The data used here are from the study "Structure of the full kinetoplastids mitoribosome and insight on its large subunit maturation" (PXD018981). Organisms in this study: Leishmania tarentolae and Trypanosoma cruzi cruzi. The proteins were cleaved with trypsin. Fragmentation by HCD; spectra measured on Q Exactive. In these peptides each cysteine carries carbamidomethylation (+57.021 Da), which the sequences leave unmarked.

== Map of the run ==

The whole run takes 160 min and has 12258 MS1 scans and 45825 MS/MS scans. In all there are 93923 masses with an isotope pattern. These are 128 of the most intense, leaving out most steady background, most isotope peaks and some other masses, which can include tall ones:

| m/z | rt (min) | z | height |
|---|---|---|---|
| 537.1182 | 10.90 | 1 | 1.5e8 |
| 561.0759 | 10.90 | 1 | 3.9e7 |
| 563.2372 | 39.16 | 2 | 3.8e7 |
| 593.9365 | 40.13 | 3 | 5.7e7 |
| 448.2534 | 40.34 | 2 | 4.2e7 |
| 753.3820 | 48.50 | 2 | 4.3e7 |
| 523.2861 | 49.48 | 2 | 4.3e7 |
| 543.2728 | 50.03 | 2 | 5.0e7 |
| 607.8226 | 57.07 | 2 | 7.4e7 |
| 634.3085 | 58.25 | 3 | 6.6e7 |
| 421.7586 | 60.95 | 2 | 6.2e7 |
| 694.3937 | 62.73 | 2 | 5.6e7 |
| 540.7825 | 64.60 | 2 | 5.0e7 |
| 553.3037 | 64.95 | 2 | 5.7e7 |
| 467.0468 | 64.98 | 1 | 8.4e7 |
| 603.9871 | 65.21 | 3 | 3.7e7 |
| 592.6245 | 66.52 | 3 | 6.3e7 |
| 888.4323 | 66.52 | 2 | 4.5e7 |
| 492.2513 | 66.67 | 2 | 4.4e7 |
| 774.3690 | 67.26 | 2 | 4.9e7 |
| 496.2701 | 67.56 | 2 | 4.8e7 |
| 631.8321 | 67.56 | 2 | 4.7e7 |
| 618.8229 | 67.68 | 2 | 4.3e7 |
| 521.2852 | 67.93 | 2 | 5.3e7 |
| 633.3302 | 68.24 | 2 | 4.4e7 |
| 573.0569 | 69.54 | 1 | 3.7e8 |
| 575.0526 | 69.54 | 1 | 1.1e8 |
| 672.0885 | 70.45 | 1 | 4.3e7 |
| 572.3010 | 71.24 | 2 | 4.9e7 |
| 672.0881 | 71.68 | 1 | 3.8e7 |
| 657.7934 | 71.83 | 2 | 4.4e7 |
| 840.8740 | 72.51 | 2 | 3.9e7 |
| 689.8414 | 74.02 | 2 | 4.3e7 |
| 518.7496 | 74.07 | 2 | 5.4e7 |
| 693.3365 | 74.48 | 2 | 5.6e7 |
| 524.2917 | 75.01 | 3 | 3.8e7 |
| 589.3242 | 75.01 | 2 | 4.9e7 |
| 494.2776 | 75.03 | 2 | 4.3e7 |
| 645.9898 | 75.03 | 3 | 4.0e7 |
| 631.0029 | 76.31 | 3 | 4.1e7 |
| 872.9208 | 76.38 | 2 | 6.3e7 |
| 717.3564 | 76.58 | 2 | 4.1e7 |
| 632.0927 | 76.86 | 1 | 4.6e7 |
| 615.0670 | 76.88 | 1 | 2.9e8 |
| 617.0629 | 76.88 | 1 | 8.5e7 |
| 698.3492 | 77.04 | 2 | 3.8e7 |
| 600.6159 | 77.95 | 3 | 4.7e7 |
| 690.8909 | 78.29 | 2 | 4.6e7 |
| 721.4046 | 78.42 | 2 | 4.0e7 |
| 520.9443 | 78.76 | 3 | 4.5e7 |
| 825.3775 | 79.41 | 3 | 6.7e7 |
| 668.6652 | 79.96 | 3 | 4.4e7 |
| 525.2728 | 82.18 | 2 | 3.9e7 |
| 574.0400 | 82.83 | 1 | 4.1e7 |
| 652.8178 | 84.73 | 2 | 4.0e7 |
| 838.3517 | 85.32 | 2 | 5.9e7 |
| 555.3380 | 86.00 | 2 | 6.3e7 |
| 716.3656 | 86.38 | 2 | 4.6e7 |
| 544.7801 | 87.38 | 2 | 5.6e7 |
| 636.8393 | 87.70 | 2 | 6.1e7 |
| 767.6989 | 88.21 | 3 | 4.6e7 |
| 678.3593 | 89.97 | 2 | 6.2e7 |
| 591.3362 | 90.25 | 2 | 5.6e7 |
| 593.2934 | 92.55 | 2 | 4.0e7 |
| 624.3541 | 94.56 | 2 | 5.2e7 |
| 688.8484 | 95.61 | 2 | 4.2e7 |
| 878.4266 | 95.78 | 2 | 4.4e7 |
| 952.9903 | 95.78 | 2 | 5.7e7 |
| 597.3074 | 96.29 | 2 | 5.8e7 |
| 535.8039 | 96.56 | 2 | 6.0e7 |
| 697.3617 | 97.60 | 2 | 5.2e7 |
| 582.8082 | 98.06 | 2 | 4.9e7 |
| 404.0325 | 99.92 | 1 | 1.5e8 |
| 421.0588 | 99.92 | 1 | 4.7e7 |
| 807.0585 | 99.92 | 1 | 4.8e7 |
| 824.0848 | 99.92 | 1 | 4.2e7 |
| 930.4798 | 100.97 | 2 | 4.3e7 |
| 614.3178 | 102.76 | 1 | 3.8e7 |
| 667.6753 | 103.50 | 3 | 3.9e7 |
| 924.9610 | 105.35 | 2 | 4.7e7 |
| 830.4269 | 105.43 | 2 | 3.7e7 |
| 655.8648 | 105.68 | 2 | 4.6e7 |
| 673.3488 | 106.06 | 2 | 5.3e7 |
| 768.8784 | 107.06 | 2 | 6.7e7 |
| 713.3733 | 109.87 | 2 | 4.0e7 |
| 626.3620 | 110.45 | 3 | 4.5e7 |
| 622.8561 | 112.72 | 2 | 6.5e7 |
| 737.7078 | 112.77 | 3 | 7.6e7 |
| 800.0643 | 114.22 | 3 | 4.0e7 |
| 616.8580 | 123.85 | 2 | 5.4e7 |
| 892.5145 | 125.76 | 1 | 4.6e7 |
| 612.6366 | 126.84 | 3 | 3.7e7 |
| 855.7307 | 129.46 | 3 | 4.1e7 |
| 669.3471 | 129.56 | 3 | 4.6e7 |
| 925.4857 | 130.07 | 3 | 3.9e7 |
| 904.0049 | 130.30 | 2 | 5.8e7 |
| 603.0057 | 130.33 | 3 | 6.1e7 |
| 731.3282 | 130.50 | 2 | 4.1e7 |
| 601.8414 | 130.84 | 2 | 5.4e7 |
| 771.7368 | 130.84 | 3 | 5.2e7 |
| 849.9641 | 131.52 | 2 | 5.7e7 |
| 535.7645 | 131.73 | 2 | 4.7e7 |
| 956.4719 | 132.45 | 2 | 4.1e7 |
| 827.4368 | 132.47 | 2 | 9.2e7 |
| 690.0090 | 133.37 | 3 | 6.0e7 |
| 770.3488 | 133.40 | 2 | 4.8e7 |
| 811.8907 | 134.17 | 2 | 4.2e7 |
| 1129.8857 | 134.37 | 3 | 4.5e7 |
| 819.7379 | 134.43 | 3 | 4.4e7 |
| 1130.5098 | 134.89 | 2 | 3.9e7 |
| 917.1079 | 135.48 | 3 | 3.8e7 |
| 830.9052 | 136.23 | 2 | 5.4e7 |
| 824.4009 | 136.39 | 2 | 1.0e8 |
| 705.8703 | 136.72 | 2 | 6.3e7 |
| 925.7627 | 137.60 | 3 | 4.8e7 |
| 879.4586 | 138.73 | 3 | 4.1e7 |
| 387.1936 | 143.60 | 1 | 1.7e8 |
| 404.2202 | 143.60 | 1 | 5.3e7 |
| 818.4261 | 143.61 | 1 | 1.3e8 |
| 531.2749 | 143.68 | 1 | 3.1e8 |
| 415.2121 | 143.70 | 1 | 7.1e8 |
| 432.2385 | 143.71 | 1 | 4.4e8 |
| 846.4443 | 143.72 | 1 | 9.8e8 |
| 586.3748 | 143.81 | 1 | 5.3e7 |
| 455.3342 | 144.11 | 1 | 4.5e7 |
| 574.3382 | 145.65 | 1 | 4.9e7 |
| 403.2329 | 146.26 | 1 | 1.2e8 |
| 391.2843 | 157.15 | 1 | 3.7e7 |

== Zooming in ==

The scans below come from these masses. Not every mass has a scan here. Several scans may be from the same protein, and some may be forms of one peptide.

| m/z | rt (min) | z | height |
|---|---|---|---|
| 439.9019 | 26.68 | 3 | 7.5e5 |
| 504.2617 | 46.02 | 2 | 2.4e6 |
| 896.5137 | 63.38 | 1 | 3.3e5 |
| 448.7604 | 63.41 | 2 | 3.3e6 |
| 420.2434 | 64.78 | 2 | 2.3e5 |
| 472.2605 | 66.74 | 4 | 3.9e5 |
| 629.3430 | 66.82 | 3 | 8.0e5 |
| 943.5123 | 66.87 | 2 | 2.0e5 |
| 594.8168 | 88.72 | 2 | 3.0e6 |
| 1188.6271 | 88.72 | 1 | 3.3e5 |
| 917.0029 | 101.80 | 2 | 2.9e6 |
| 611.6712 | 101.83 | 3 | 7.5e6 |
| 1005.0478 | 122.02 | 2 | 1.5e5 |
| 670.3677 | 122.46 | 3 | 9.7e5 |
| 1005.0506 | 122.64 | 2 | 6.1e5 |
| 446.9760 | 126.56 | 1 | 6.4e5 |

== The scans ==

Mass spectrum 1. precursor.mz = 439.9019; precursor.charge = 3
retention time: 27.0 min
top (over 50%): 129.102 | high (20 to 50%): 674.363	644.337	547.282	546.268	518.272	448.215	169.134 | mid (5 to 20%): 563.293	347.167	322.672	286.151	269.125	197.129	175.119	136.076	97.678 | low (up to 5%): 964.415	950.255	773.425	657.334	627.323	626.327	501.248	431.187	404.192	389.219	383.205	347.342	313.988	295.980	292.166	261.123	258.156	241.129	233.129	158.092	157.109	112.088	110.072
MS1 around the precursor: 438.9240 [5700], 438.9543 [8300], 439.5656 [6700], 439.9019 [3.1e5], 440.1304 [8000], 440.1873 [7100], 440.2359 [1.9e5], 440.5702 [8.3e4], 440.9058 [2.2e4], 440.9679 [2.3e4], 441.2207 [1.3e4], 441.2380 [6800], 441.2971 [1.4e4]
Assignment: REPYKPVTGDR
Estimated probability: 0.99
Other possibilities: none
Source protein: Uncharacterized protein (LtaPh_3634700, A0A640KUV3)
Labelled peaks: 112.09 [R-NH3 immonium] | 136.08 [Y immonium] | 157.11 [y1-H2O] | 158.09 [y1-NH3] | 169.13 [internal PV-CO] | 175.12 [y1] | 197.13 [internal PV] | 233.13 [internal PY-CO] | 258.16 [a2] | 261.12 [internal PY] | 269.13 [b2-NH3] | 286.15 [b2] | 292.17 [internal YK] | 322.67 [y6²⁺] | 347.17 [y3] | 383.21 [b3] | 389.22 [internal PYK] | 431.19 [y4-NH3] | 448.22 [y4] | 518.27 [a4] | 546.27 [b4] | 547.28 [y5] | 563.29 [b10-H2O²⁺] | 626.33 [y6-H2O] | 644.34 [y6] | 657.33 [b5-NH3] | 674.36 [b5]

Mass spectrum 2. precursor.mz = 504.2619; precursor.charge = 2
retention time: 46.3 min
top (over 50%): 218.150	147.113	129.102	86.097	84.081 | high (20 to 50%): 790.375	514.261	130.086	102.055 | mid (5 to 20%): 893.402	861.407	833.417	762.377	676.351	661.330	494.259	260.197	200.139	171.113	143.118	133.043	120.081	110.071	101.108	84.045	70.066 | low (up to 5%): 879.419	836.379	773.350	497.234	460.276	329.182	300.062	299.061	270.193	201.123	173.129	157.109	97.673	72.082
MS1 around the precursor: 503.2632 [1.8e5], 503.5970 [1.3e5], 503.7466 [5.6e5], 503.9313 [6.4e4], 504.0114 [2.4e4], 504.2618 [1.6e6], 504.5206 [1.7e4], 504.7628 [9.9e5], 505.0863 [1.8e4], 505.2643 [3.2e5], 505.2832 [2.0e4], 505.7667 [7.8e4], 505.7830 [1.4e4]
Assignment: RLEDFEAK
Estimated probability: 0.99
Other possibilities: none
Source protein: Uncharacterized protein (LtaPh_3634700, A0A640KUV3)
Labelled peaks: 84.05 [E-H2O immonium] | 84.08 [K-NH3 immonium] | 86.10 [L/I immonium] | 101.11 [K immonium] | 102.06 [E immonium] | 120.08 [F immonium] | 129.10 [y1-H2O] | 130.09 [y1-NH3] | 147.11 [y1] | 200.14 [y2-H2O] | 201.12 [y2-NH3] | 218.15 [y2] | 270.19 [b2] | 329.18 [y3-H2O] | 494.26 [y4] | 497.23 [b4-NH3] | 514.26 [b4] | 661.33 [b5] | 762.38 [a6] | 773.35 [b6-NH3] | 790.38 [b6] | 833.42 [a7] | 861.41 [b7]

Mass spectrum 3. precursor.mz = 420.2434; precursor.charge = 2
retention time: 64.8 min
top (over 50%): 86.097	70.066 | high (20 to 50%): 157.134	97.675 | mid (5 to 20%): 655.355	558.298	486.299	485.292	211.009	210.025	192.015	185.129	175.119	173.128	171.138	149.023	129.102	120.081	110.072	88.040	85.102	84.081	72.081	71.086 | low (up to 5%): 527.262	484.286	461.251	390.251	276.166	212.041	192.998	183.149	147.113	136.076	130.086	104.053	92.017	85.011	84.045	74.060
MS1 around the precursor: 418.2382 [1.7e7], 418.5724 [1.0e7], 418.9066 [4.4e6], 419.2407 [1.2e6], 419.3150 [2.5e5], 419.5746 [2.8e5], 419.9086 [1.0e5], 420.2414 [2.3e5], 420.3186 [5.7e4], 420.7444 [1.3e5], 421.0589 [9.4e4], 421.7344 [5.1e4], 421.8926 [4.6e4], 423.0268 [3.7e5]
Assignment: ALPPWQK
Estimated probability: 0.95
Other possibilities: none
Source protein: Uncharacterized protein (LtaPh_3634700, A0A640KUV3)
Labelled peaks: 70.07 [P immonium] | 84.05 [Q-NH3 immonium] | 84.08 [K-NH3 immonium] | 86.10 [L/I immonium] | 129.10 [y1-H2O] | 130.09 [y1-NH3] | 147.11 [y1] | 157.13 [a2] | 185.13 [b2] | 461.25 [y3] | 558.30 [y4] | 655.36 [y5]

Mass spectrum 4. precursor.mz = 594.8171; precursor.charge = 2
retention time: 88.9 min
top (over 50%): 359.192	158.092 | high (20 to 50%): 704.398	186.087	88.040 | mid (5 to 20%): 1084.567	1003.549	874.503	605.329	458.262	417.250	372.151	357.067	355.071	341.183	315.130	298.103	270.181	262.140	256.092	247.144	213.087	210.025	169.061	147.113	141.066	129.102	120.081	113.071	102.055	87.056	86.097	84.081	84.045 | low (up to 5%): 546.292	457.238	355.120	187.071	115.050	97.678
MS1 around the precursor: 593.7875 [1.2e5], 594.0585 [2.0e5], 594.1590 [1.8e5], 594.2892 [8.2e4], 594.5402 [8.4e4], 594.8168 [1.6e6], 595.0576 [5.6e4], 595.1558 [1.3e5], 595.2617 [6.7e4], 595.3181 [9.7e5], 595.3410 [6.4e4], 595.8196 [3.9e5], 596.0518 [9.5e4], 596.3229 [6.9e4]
Assignment: NAEGIVFVPDK
Estimated probability: 0.99
Other possibilities: none
Source protein: Uncharacterized protein (LtaPh_3634700, A0A640KUV3)
Labelled peaks: 84.05 [E-H2O immonium] | 84.08 [K-NH3 immonium] | 86.10 [L/I immonium] | 87.06 [a1] | 88.04 [D immonium] | 102.06 [E immonium] | 120.08 [F immonium] | 129.10 [y1-H2O] | 147.11 [y1] | 158.09 [a2] | 169.06 [b2-NH3] | 186.09 [b2] | 187.07 [internal EG] | 213.09 [internal PD] | 247.14 [internal VF] | 262.14 [y2] | 270.18 [internal GIV] | 298.10 [b3-NH3] | 315.13 [b3] | 341.18 [y3-H2O] | 359.19 [y3] | 372.15 [b4] | 417.25 [internal GIVF] | 458.26 [y4] | 605.33 [y5] | 704.40 [y6] | 874.50 [y8] | 1003.55 [y9]

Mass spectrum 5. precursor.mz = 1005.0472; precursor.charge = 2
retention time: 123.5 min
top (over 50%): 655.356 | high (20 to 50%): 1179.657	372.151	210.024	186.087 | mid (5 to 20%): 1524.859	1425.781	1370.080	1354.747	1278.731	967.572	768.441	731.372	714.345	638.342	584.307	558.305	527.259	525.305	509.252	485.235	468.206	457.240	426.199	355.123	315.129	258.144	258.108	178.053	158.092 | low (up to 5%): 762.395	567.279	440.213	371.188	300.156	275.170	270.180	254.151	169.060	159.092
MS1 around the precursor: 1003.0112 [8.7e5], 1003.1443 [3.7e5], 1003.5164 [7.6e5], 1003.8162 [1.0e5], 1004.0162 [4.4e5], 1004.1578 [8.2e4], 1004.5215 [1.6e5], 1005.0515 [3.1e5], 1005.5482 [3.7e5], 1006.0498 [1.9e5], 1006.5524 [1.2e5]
Against scan 4, the neutral mass is about 820.46 Da heavier. Recurring here: scan 4's b2, b3 and b4. Shifted by that mass: scan 4's y1 to 967.57 (y8 here), y3 to 1179.66 (y10 here), y4 to 1278.73 (y11 here), y5 to 1425.78 (y12 here), y6 to 1524.86 (y13 here).
Assignment: NAEGIVFVPDKALPPWQK
Estimated probability: 0.99
Other possibilities: none
Source protein: Uncharacterized protein (LtaPh_3634700, A0A640KUV3)
Labelled peaks: 158.09 [a2] | 159.09 [W immonium] | 169.06 [b2-NH3] | 186.09 [b2] | 258.11 [internal AEG] | 258.14 [y2-NH3] | 270.18 [internal GIV] | 275.17 [y2] | 300.16 [internal EGI] | 315.13 [b3] | 355.12 [b4-NH3] | 372.15 [b4] | 457.24 [a5] | 468.21 [b5-NH3] | 485.24 [b5] | 509.25 [internal PPWQ] | 525.31 [internal PDKAL] | 558.31 [y4] | 567.28 [b6-NH3] | 584.31 [b6] | 655.36 [y5] | 714.35 [b7-NH3] | 731.37 [b7] | 768.44 [y6] | 967.57 [y8] | 1179.66 [y10] | 1278.73 [y11] | 1354.75 [b13] | 1425.78 [y12] | 1524.86 [y13]

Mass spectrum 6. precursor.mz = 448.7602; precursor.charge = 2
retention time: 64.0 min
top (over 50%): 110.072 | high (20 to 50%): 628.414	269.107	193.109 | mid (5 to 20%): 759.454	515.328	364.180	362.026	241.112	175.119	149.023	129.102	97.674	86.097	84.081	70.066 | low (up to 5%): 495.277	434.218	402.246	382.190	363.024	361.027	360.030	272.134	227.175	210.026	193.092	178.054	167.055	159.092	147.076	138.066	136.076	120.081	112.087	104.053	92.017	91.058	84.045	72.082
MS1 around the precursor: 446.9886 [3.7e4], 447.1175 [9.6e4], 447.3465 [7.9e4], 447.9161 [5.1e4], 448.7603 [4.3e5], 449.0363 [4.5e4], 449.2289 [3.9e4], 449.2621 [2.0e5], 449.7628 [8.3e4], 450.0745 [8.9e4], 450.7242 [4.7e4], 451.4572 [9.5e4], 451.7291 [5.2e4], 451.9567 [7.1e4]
Assignment: HMLLLNR
Estimated probability: 0.99
Other possibilities: none
Source protein: Uncharacterized protein (LtaPh_3634700, A0A640KUV3)
Labelled peaks: 86.10 [L/I immonium] | 104.05 [M immonium] | 110.07 [H immonium] | 112.09 [R-NH3 immonium] | 175.12 [y1] | 227.18 [internal LL] | 241.11 [a2] | 269.11 [b2] | 272.13 [y2-NH3] | 364.18 [b3-H2O] | 382.19 [b3] | 402.25 [y3] | 495.28 [b4] | 515.33 [y4] | 628.41 [y5] | 759.45 [y6]

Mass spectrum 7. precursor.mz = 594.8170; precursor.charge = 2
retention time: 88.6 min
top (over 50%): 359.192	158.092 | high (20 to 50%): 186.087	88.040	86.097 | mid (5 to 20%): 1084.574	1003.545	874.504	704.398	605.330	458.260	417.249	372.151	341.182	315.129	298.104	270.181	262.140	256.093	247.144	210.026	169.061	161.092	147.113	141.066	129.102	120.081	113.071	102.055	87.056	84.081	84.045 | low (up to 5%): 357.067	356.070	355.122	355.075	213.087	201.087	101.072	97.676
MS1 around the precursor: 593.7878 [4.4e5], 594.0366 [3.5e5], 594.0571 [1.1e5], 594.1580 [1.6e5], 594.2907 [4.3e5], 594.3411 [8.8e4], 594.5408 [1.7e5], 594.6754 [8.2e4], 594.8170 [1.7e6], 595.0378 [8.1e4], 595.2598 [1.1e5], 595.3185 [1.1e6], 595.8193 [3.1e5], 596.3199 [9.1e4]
The same precursor as scan 4 and at about the same time. The peaks in common include that scan's y1, y2, y3, y4, y5, y6, y8 and y9.
Assignment: NAEGIVFVPDK
Estimated probability: 0.99
Other possibilities: none
Source protein: Uncharacterized protein (LtaPh_3634700, A0A640KUV3)
Labelled peaks: 84.05 [E-H2O immonium] | 84.08 [K-NH3 immonium] | 86.10 [L/I immonium] | 87.06 [a1] | 88.04 [D immonium] | 102.06 [E immonium] | 120.08 [F immonium] | 129.10 [y1-H2O] | 147.11 [y1] | 158.09 [a2] | 169.06 [b2-NH3] | 186.09 [b2] | 201.09 [internal AE] | 213.09 [internal PD] | 247.14 [internal VF] | 262.14 [y2] | 270.18 [internal GIV] | 298.10 [b3-NH3] | 315.13 [b3] | 341.18 [y3-H2O] | 355.12 [b4-NH3] | 359.19 [y3] | 372.15 [b4] | 417.25 [internal GIVF] | 458.26 [y4] | 605.33 [y5] | 704.40 [y6] | 874.50 [y8] | 1003.55 [y9]

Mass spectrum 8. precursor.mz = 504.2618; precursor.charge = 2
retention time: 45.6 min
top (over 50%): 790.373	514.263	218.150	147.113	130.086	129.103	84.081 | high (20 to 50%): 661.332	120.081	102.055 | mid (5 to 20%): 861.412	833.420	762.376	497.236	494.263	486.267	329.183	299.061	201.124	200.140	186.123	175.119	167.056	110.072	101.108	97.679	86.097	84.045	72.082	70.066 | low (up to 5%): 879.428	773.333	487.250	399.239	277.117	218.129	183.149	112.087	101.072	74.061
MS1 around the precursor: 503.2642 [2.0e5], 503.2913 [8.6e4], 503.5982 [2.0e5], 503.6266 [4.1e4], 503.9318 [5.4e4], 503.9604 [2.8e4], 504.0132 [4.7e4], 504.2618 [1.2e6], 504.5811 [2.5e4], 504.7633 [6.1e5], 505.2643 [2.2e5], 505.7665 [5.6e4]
Same precursor as scan 2. Shared peaks include scan 2's b4, b5, b6, b7, y1, y2 and y4.
Assignment: RLEDFEAK
Estimated probability: 0.99
Other possibilities: none
Source protein: Uncharacterized protein (LtaPh_3634700, A0A640KUV3)
Labelled peaks: 84.05 [E-H2O immonium] | 84.08 [K-NH3 immonium] | 86.10 [L/I immonium] | 101.11 [K immonium] | 102.06 [E immonium] | 112.09 [R-NH3 immonium] | 120.08 [F immonium] | 129.10 [y1-H2O] | 130.09 [y1-NH3] | 147.11 [y1] | 200.14 [y2-H2O] | 201.12 [y2-NH3] | 218.15 [y2] | 277.12 [internal FE] | 329.18 [y3-H2O] | 399.24 [b3] | 486.27 [a4] | 494.26 [y4] | 497.24 [b4-NH3] | 514.26 [b4] | 661.33 [b5] | 762.38 [a6] | 790.37 [b6] | 833.42 [a7] | 861.41 [b7]

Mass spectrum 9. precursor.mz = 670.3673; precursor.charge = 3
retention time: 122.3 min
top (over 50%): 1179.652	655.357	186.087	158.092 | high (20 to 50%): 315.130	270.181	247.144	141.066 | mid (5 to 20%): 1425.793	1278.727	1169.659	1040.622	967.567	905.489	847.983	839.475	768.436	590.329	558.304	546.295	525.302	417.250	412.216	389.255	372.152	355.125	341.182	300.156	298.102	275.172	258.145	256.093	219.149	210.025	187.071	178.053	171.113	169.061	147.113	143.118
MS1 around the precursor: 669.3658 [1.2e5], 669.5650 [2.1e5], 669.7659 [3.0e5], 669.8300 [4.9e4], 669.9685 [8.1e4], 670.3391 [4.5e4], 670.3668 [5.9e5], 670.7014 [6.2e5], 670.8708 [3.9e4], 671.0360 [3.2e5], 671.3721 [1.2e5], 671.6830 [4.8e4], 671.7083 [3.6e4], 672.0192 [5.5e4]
The same neutral mass as scan 5, at another charge. Shared peaks include scan 5's y2, y4, y5, y6, y8, y10, y11 and y12.
Assignment: NAEGIVFVPDKALPPWQK
Estimated probability: 0.99
Other possibilities: none
Source protein: Uncharacterized protein (LtaPh_3634700, A0A640KUV3)
Labelled peaks: 143.12 [internal GI-CO] | 147.11 [y1] | 158.09 [a2] | 169.06 [b2-NH3] | 171.11 [internal GI] | 186.09 [b2] | 187.07 [internal EG] | 219.15 [internal VF-CO] | 247.14 [internal VF] | 258.15 [y2-NH3] | 270.18 [internal GIV] | 275.17 [y2] | 298.10 [b3-NH3] | 300.16 [internal EGI] | 315.13 [b3] | 341.18 [internal PDK] | 355.13 [b4-NH3] | 372.15 [b4] | 417.25 [internal GIVF] | 525.30 [internal PDKAL] | 558.30 [y4] | 590.33 [y10²⁺] | 655.36 [y5] | 768.44 [y6] | 839.48 [y7] | 847.98 [y15²⁺] | 967.57 [y8] | 1179.65 [y10] | 1278.73 [y11] | 1425.79 [y12]

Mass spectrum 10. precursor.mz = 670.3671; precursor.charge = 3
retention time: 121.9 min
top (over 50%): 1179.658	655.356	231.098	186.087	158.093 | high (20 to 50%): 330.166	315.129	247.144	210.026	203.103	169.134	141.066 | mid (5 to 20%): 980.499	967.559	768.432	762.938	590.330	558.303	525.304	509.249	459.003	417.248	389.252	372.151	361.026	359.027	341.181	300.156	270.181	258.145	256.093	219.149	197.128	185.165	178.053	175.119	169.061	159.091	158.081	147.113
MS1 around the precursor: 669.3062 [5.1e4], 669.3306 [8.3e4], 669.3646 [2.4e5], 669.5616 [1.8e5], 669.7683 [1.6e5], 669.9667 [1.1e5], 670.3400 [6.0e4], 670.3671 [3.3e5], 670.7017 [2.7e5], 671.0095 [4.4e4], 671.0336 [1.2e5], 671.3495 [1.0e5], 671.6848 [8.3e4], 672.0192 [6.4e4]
Same neutral mass as scan 5, in a different charge state, but 2 min earlier. Recurring here: that scan's b2, b3, b4, y4, y5, y6 and y10.
Assignment: NAEGIVFVPDKALPPWQK
Estimated probability: 0.99
Other possibilities: none
Source protein: Uncharacterized protein (LtaPh_3634700, A0A640KUV3)
Labelled peaks: 147.11 [y1] | 158.09 [a2] | 159.09 [W immonium] | 169.06 [b2-NH3] | 169.13 [internal VP-CO] | 186.09 [b2] | 197.13 [internal VP] | 219.15 [internal VF-CO] | 247.14 [internal VF] | 258.15 [y2-NH3] | 270.18 [internal GIV] | 300.16 [internal EGI] | 315.13 [b3] | 341.18 [internal PDK] | 372.15 [b4] | 417.25 [internal GIVF] | 509.25 [internal PPWQ] | 525.30 [internal PDKAL] | 558.30 [y4] | 590.33 [y10²⁺] | 655.36 [y5] | 762.94 [y13²⁺] | 768.43 [y6] | 1179.66 [y10]

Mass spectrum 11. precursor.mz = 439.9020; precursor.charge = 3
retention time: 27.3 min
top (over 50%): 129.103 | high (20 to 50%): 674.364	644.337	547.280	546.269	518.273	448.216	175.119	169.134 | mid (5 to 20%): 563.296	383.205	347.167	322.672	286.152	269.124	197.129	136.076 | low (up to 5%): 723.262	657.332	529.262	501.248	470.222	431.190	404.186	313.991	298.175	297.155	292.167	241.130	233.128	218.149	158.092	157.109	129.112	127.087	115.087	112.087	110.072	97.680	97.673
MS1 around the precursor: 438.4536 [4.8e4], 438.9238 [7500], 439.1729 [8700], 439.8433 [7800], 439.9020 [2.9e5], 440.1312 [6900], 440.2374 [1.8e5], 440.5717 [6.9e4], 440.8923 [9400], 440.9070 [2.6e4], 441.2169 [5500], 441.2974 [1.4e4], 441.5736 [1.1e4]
The same precursor as scan 1 and at about the same time. The peaks in common include that scan's b4, b5, y1, y3, y4, y5, y6 and y6²⁺.
Assignment: REPYKPVTGDR
Estimated probability: 0.99
Other possibilities: none
Source protein: Uncharacterized protein (LtaPh_3634700, A0A640KUV3)
Labelled peaks: 112.09 [R-NH3 immonium] | 129.11 [a1] | 136.08 [Y immonium] | 157.11 [y1-H2O] | 158.09 [y1-NH3] | 169.13 [internal PV-CO] | 175.12 [y1] | 197.13 [internal PV] | 269.12 [b2-NH3] | 286.15 [b2] | 292.17 [internal YK] | 298.18 [internal PVT] | 322.67 [y6²⁺] | 347.17 [y3] | 383.21 [b3] | 431.19 [y4-NH3] | 448.22 [y4] | 470.22 [internal PVTGD] | 518.27 [a4] | 546.27 [b4] | 547.28 [y5] | 644.34 [y6] | 657.33 [b5-NH3] | 674.36 [b5]

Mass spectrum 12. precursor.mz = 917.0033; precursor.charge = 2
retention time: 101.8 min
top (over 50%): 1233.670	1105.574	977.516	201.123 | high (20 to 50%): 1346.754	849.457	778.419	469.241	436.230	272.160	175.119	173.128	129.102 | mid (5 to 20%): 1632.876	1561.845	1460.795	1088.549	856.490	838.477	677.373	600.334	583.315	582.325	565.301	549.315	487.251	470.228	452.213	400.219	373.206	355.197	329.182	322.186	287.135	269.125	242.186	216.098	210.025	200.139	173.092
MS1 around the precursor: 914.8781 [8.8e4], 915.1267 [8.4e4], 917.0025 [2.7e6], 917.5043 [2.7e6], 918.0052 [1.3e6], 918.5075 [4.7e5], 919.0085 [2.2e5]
Assignment: SIATNLKQQATQLNFR
Estimated probability: 0.99
Other possibilities: none
Source protein: Uncharacterized protein (LtaPh_3634700, A0A640KUV3)
Labelled peaks: 173.09 [internal AT] | 173.13 [a2] | 175.12 [y1] | 201.12 [b2] | 216.10 [internal TN] | 242.19 [internal LK] | 269.13 [internal ATN-H2O] | 272.16 [b3] | 287.14 [internal ATN] | 322.19 [y2] | 329.18 [internal TNL] | 355.20 [b4-H2O] | 373.21 [b4] | 400.22 [internal IATN] | 436.23 [y3] | 469.24 [b5-H2O] | 470.23 [b5-NH3] | 487.25 [b5] | 549.32 [y4] | 582.33 [b6-H2O] | 600.33 [b6] | 677.37 [y5] | 778.42 [y6] | 838.48 [b8-H2O] | 849.46 [y7] | 856.49 [b8] | 977.52 [y8] | 1088.55 [y9-NH3] | 1105.57 [y9] | 1233.67 [y10] | 1346.75 [y11] | 1460.80 [y12] | 1561.85 [y13] | 1632.88 [y14]

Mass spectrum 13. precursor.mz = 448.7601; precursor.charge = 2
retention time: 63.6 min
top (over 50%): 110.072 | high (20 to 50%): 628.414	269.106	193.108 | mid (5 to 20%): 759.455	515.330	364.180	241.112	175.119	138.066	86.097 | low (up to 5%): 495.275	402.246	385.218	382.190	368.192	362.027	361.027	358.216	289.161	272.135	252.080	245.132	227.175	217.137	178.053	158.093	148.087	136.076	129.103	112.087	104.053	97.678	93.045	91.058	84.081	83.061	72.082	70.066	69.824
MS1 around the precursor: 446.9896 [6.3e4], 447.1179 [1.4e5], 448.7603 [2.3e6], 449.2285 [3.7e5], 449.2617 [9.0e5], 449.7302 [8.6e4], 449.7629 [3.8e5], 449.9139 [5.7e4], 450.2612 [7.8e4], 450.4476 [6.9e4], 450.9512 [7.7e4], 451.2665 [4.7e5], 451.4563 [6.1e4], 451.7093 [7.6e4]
Same precursor as scan 6 and at about the same time. Recurring here: scan 6's b2, b3, b4, y1, y3, y4, y5 and y6.
Assignment: HMLLLNR
Estimated probability: 0.99
Other possibilities: none
Source protein: Uncharacterized protein (LtaPh_3634700, A0A640KUV3)
Labelled peaks: 86.10 [L/I immonium] | 104.05 [M immonium] | 110.07 [H immonium] | 112.09 [R-NH3 immonium] | 158.09 [y1-NH3] | 175.12 [y1] | 217.14 [internal ML-CO] | 227.18 [internal LL] | 241.11 [a2] | 245.13 [internal ML] | 269.11 [b2] | 272.14 [y2-NH3] | 289.16 [y2] | 358.22 [internal MLL] | 364.18 [b3-H2O] | 382.19 [b3] | 385.22 [y3-NH3] | 402.25 [y3] | 495.28 [b4] | 515.33 [y4] | 628.41 [y5] | 759.46 [y6]

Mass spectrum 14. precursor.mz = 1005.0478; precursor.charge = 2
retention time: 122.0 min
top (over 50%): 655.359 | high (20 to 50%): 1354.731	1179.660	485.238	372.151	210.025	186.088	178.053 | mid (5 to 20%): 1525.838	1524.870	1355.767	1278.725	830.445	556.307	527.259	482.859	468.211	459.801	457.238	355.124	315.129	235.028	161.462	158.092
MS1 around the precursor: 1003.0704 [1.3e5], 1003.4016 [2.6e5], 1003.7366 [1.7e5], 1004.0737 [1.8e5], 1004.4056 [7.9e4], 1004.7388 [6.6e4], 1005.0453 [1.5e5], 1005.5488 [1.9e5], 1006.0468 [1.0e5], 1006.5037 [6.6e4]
The same neutral mass as scan 9, in a different charge state and at about the same time. Recurring here: scan 9's b2, b3, b4, y5, y10 and y11.
Assignment: NAEGIVFVPDKALPPWQK
Estimated probability: 0.90
Other possibilities: none
Source protein: Uncharacterized protein (LtaPh_3634700, A0A640KUV3)
Labelled peaks: 158.09 [a2] | 186.09 [b2] | 315.13 [b3] | 355.12 [b4-NH3] | 372.15 [b4] | 468.21 [b5-NH3] | 485.24 [b5] | 655.36 [y5] | 830.45 [b8] | 1179.66 [y10] | 1278.73 [y11] | 1354.73 [b13] | 1524.87 [y13]

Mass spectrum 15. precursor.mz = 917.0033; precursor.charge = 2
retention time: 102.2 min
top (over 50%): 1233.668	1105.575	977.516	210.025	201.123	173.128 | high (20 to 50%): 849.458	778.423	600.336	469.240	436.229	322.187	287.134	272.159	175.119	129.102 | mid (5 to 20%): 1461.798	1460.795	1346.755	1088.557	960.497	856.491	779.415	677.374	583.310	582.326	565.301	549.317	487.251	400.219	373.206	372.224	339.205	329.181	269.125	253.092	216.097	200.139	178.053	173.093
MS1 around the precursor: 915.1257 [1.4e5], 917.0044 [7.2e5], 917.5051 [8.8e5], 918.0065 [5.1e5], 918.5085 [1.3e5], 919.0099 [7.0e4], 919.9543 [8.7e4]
Same precursor as scan 12 and at about the same time. Shared peaks include scan 12's y5, y6, y7, y8, y9, y10, y11 and y12.
Assignment: SIATNLKQQATQLNFR
Estimated probability: 0.99
Other possibilities: none
Source protein: Uncharacterized protein (LtaPh_3634700, A0A640KUV3)
Labelled peaks: 173.09 [internal AT] | 173.13 [a2] | 175.12 [y1] | 201.12 [b2] | 216.10 [internal TN] | 269.13 [internal ATN-H2O] | 272.16 [b3] | 287.13 [internal ATN] | 322.19 [y2] | 329.18 [internal TNL] | 373.21 [b4] | 400.22 [internal IATN] | 436.23 [y3] | 469.24 [b5-H2O] | 487.25 [b5] | 549.32 [y4] | 582.33 [b6-H2O] | 583.31 [b6-NH3] | 600.34 [b6] | 677.37 [y5] | 778.42 [y6] | 849.46 [y7] | 856.49 [b8] | 960.50 [y8-NH3] | 977.52 [y8] | 1088.56 [y9-NH3] | 1105.58 [y9] | 1233.67 [y10] | 1346.76 [y11] | 1460.80 [y12] | 1461.80 [y12 M+1]

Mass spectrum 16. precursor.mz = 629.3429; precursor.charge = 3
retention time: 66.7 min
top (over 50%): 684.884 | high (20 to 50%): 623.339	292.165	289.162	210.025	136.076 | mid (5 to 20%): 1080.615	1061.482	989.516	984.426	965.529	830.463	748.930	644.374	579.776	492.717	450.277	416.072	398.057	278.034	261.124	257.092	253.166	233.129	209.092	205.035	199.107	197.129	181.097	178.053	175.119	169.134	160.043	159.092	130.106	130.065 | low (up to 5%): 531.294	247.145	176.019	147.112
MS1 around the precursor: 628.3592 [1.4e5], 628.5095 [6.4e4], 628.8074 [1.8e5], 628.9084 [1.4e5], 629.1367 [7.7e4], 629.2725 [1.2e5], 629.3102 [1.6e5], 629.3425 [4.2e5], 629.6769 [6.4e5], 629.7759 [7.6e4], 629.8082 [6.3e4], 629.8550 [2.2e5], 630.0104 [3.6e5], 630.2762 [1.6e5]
Assignment: EPYKPVTGDRVIIENR
Estimated probability: 0.99
Other possibilities: none
Source protein: Uncharacterized protein (LtaPh_3634700, A0A640KUV3)
Labelled peaks: 136.08 [Y immonium] | 169.13 [internal PV-CO] | 175.12 [y1] | 197.13 [internal PV] | 199.11 [a2] | 209.09 [b2-H2O] | 233.13 [internal PY-CO] | 261.12 [internal PY] | 289.16 [y2] | 292.17 [internal YK] | 450.28 [y7²⁺] | 531.29 [y4] | 623.34 [p-H2O³⁺] | 644.37 [y5] | 684.88 [y12²⁺] | 748.93 [y13²⁺] | 830.46 [y14²⁺]

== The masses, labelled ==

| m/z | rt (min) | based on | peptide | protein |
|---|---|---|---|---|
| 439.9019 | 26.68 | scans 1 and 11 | REPYKPVTGDR | Uncharacterized protein (A0A640KUV3) |
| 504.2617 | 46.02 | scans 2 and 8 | RLEDFEAK | Uncharacterized protein (A0A640KUV3) |
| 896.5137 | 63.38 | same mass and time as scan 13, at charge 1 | HMLLLNR | Uncharacterized protein (A0A640KUV3) |
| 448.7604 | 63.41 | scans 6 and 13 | HMLLLNR | Uncharacterized protein (A0A640KUV3) |
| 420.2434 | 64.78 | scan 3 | ALPPWQK | Uncharacterized protein (A0A640KUV3) |
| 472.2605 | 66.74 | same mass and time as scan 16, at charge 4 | EPYKPVTGDRVIIENR | Uncharacterized protein (A0A640KUV3) |
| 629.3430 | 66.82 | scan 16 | EPYKPVTGDRVIIENR | Uncharacterized protein (A0A640KUV3) |
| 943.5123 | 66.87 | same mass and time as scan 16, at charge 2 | EPYKPVTGDRVIIENR | Uncharacterized protein (A0A640KUV3) |
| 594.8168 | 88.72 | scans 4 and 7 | NAEGIVFVPDK | Uncharacterized protein (A0A640KUV3) |
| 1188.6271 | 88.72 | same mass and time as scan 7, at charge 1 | NAEGIVFVPDK | Uncharacterized protein (A0A640KUV3) |
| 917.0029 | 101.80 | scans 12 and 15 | SIATNLKQQATQLNFR | Uncharacterized protein (A0A640KUV3) |
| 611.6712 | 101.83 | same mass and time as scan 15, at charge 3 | SIATNLKQQATQLNFR | Uncharacterized protein (A0A640KUV3) |
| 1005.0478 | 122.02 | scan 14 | NAEGIVFVPDKALPPWQK | Uncharacterized protein (A0A640KUV3) |
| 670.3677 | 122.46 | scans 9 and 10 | NAEGIVFVPDKALPPWQK | Uncharacterized protein (A0A640KUV3) |
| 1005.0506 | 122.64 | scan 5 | NAEGIVFVPDKALPPWQK | Uncharacterized protein (A0A640KUV3) |
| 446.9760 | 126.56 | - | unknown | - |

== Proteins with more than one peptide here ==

- Scans 1, 2, 3, 4, 5, 6, 7, 8, 9, 10, 11, 12, 13, 14, 15 and 16: 8 peptides of Uncharacterized protein (LtaPh_3634700, A0A640KUV3). These scans cover residues 16-39 and 41-82 of its 102 residues.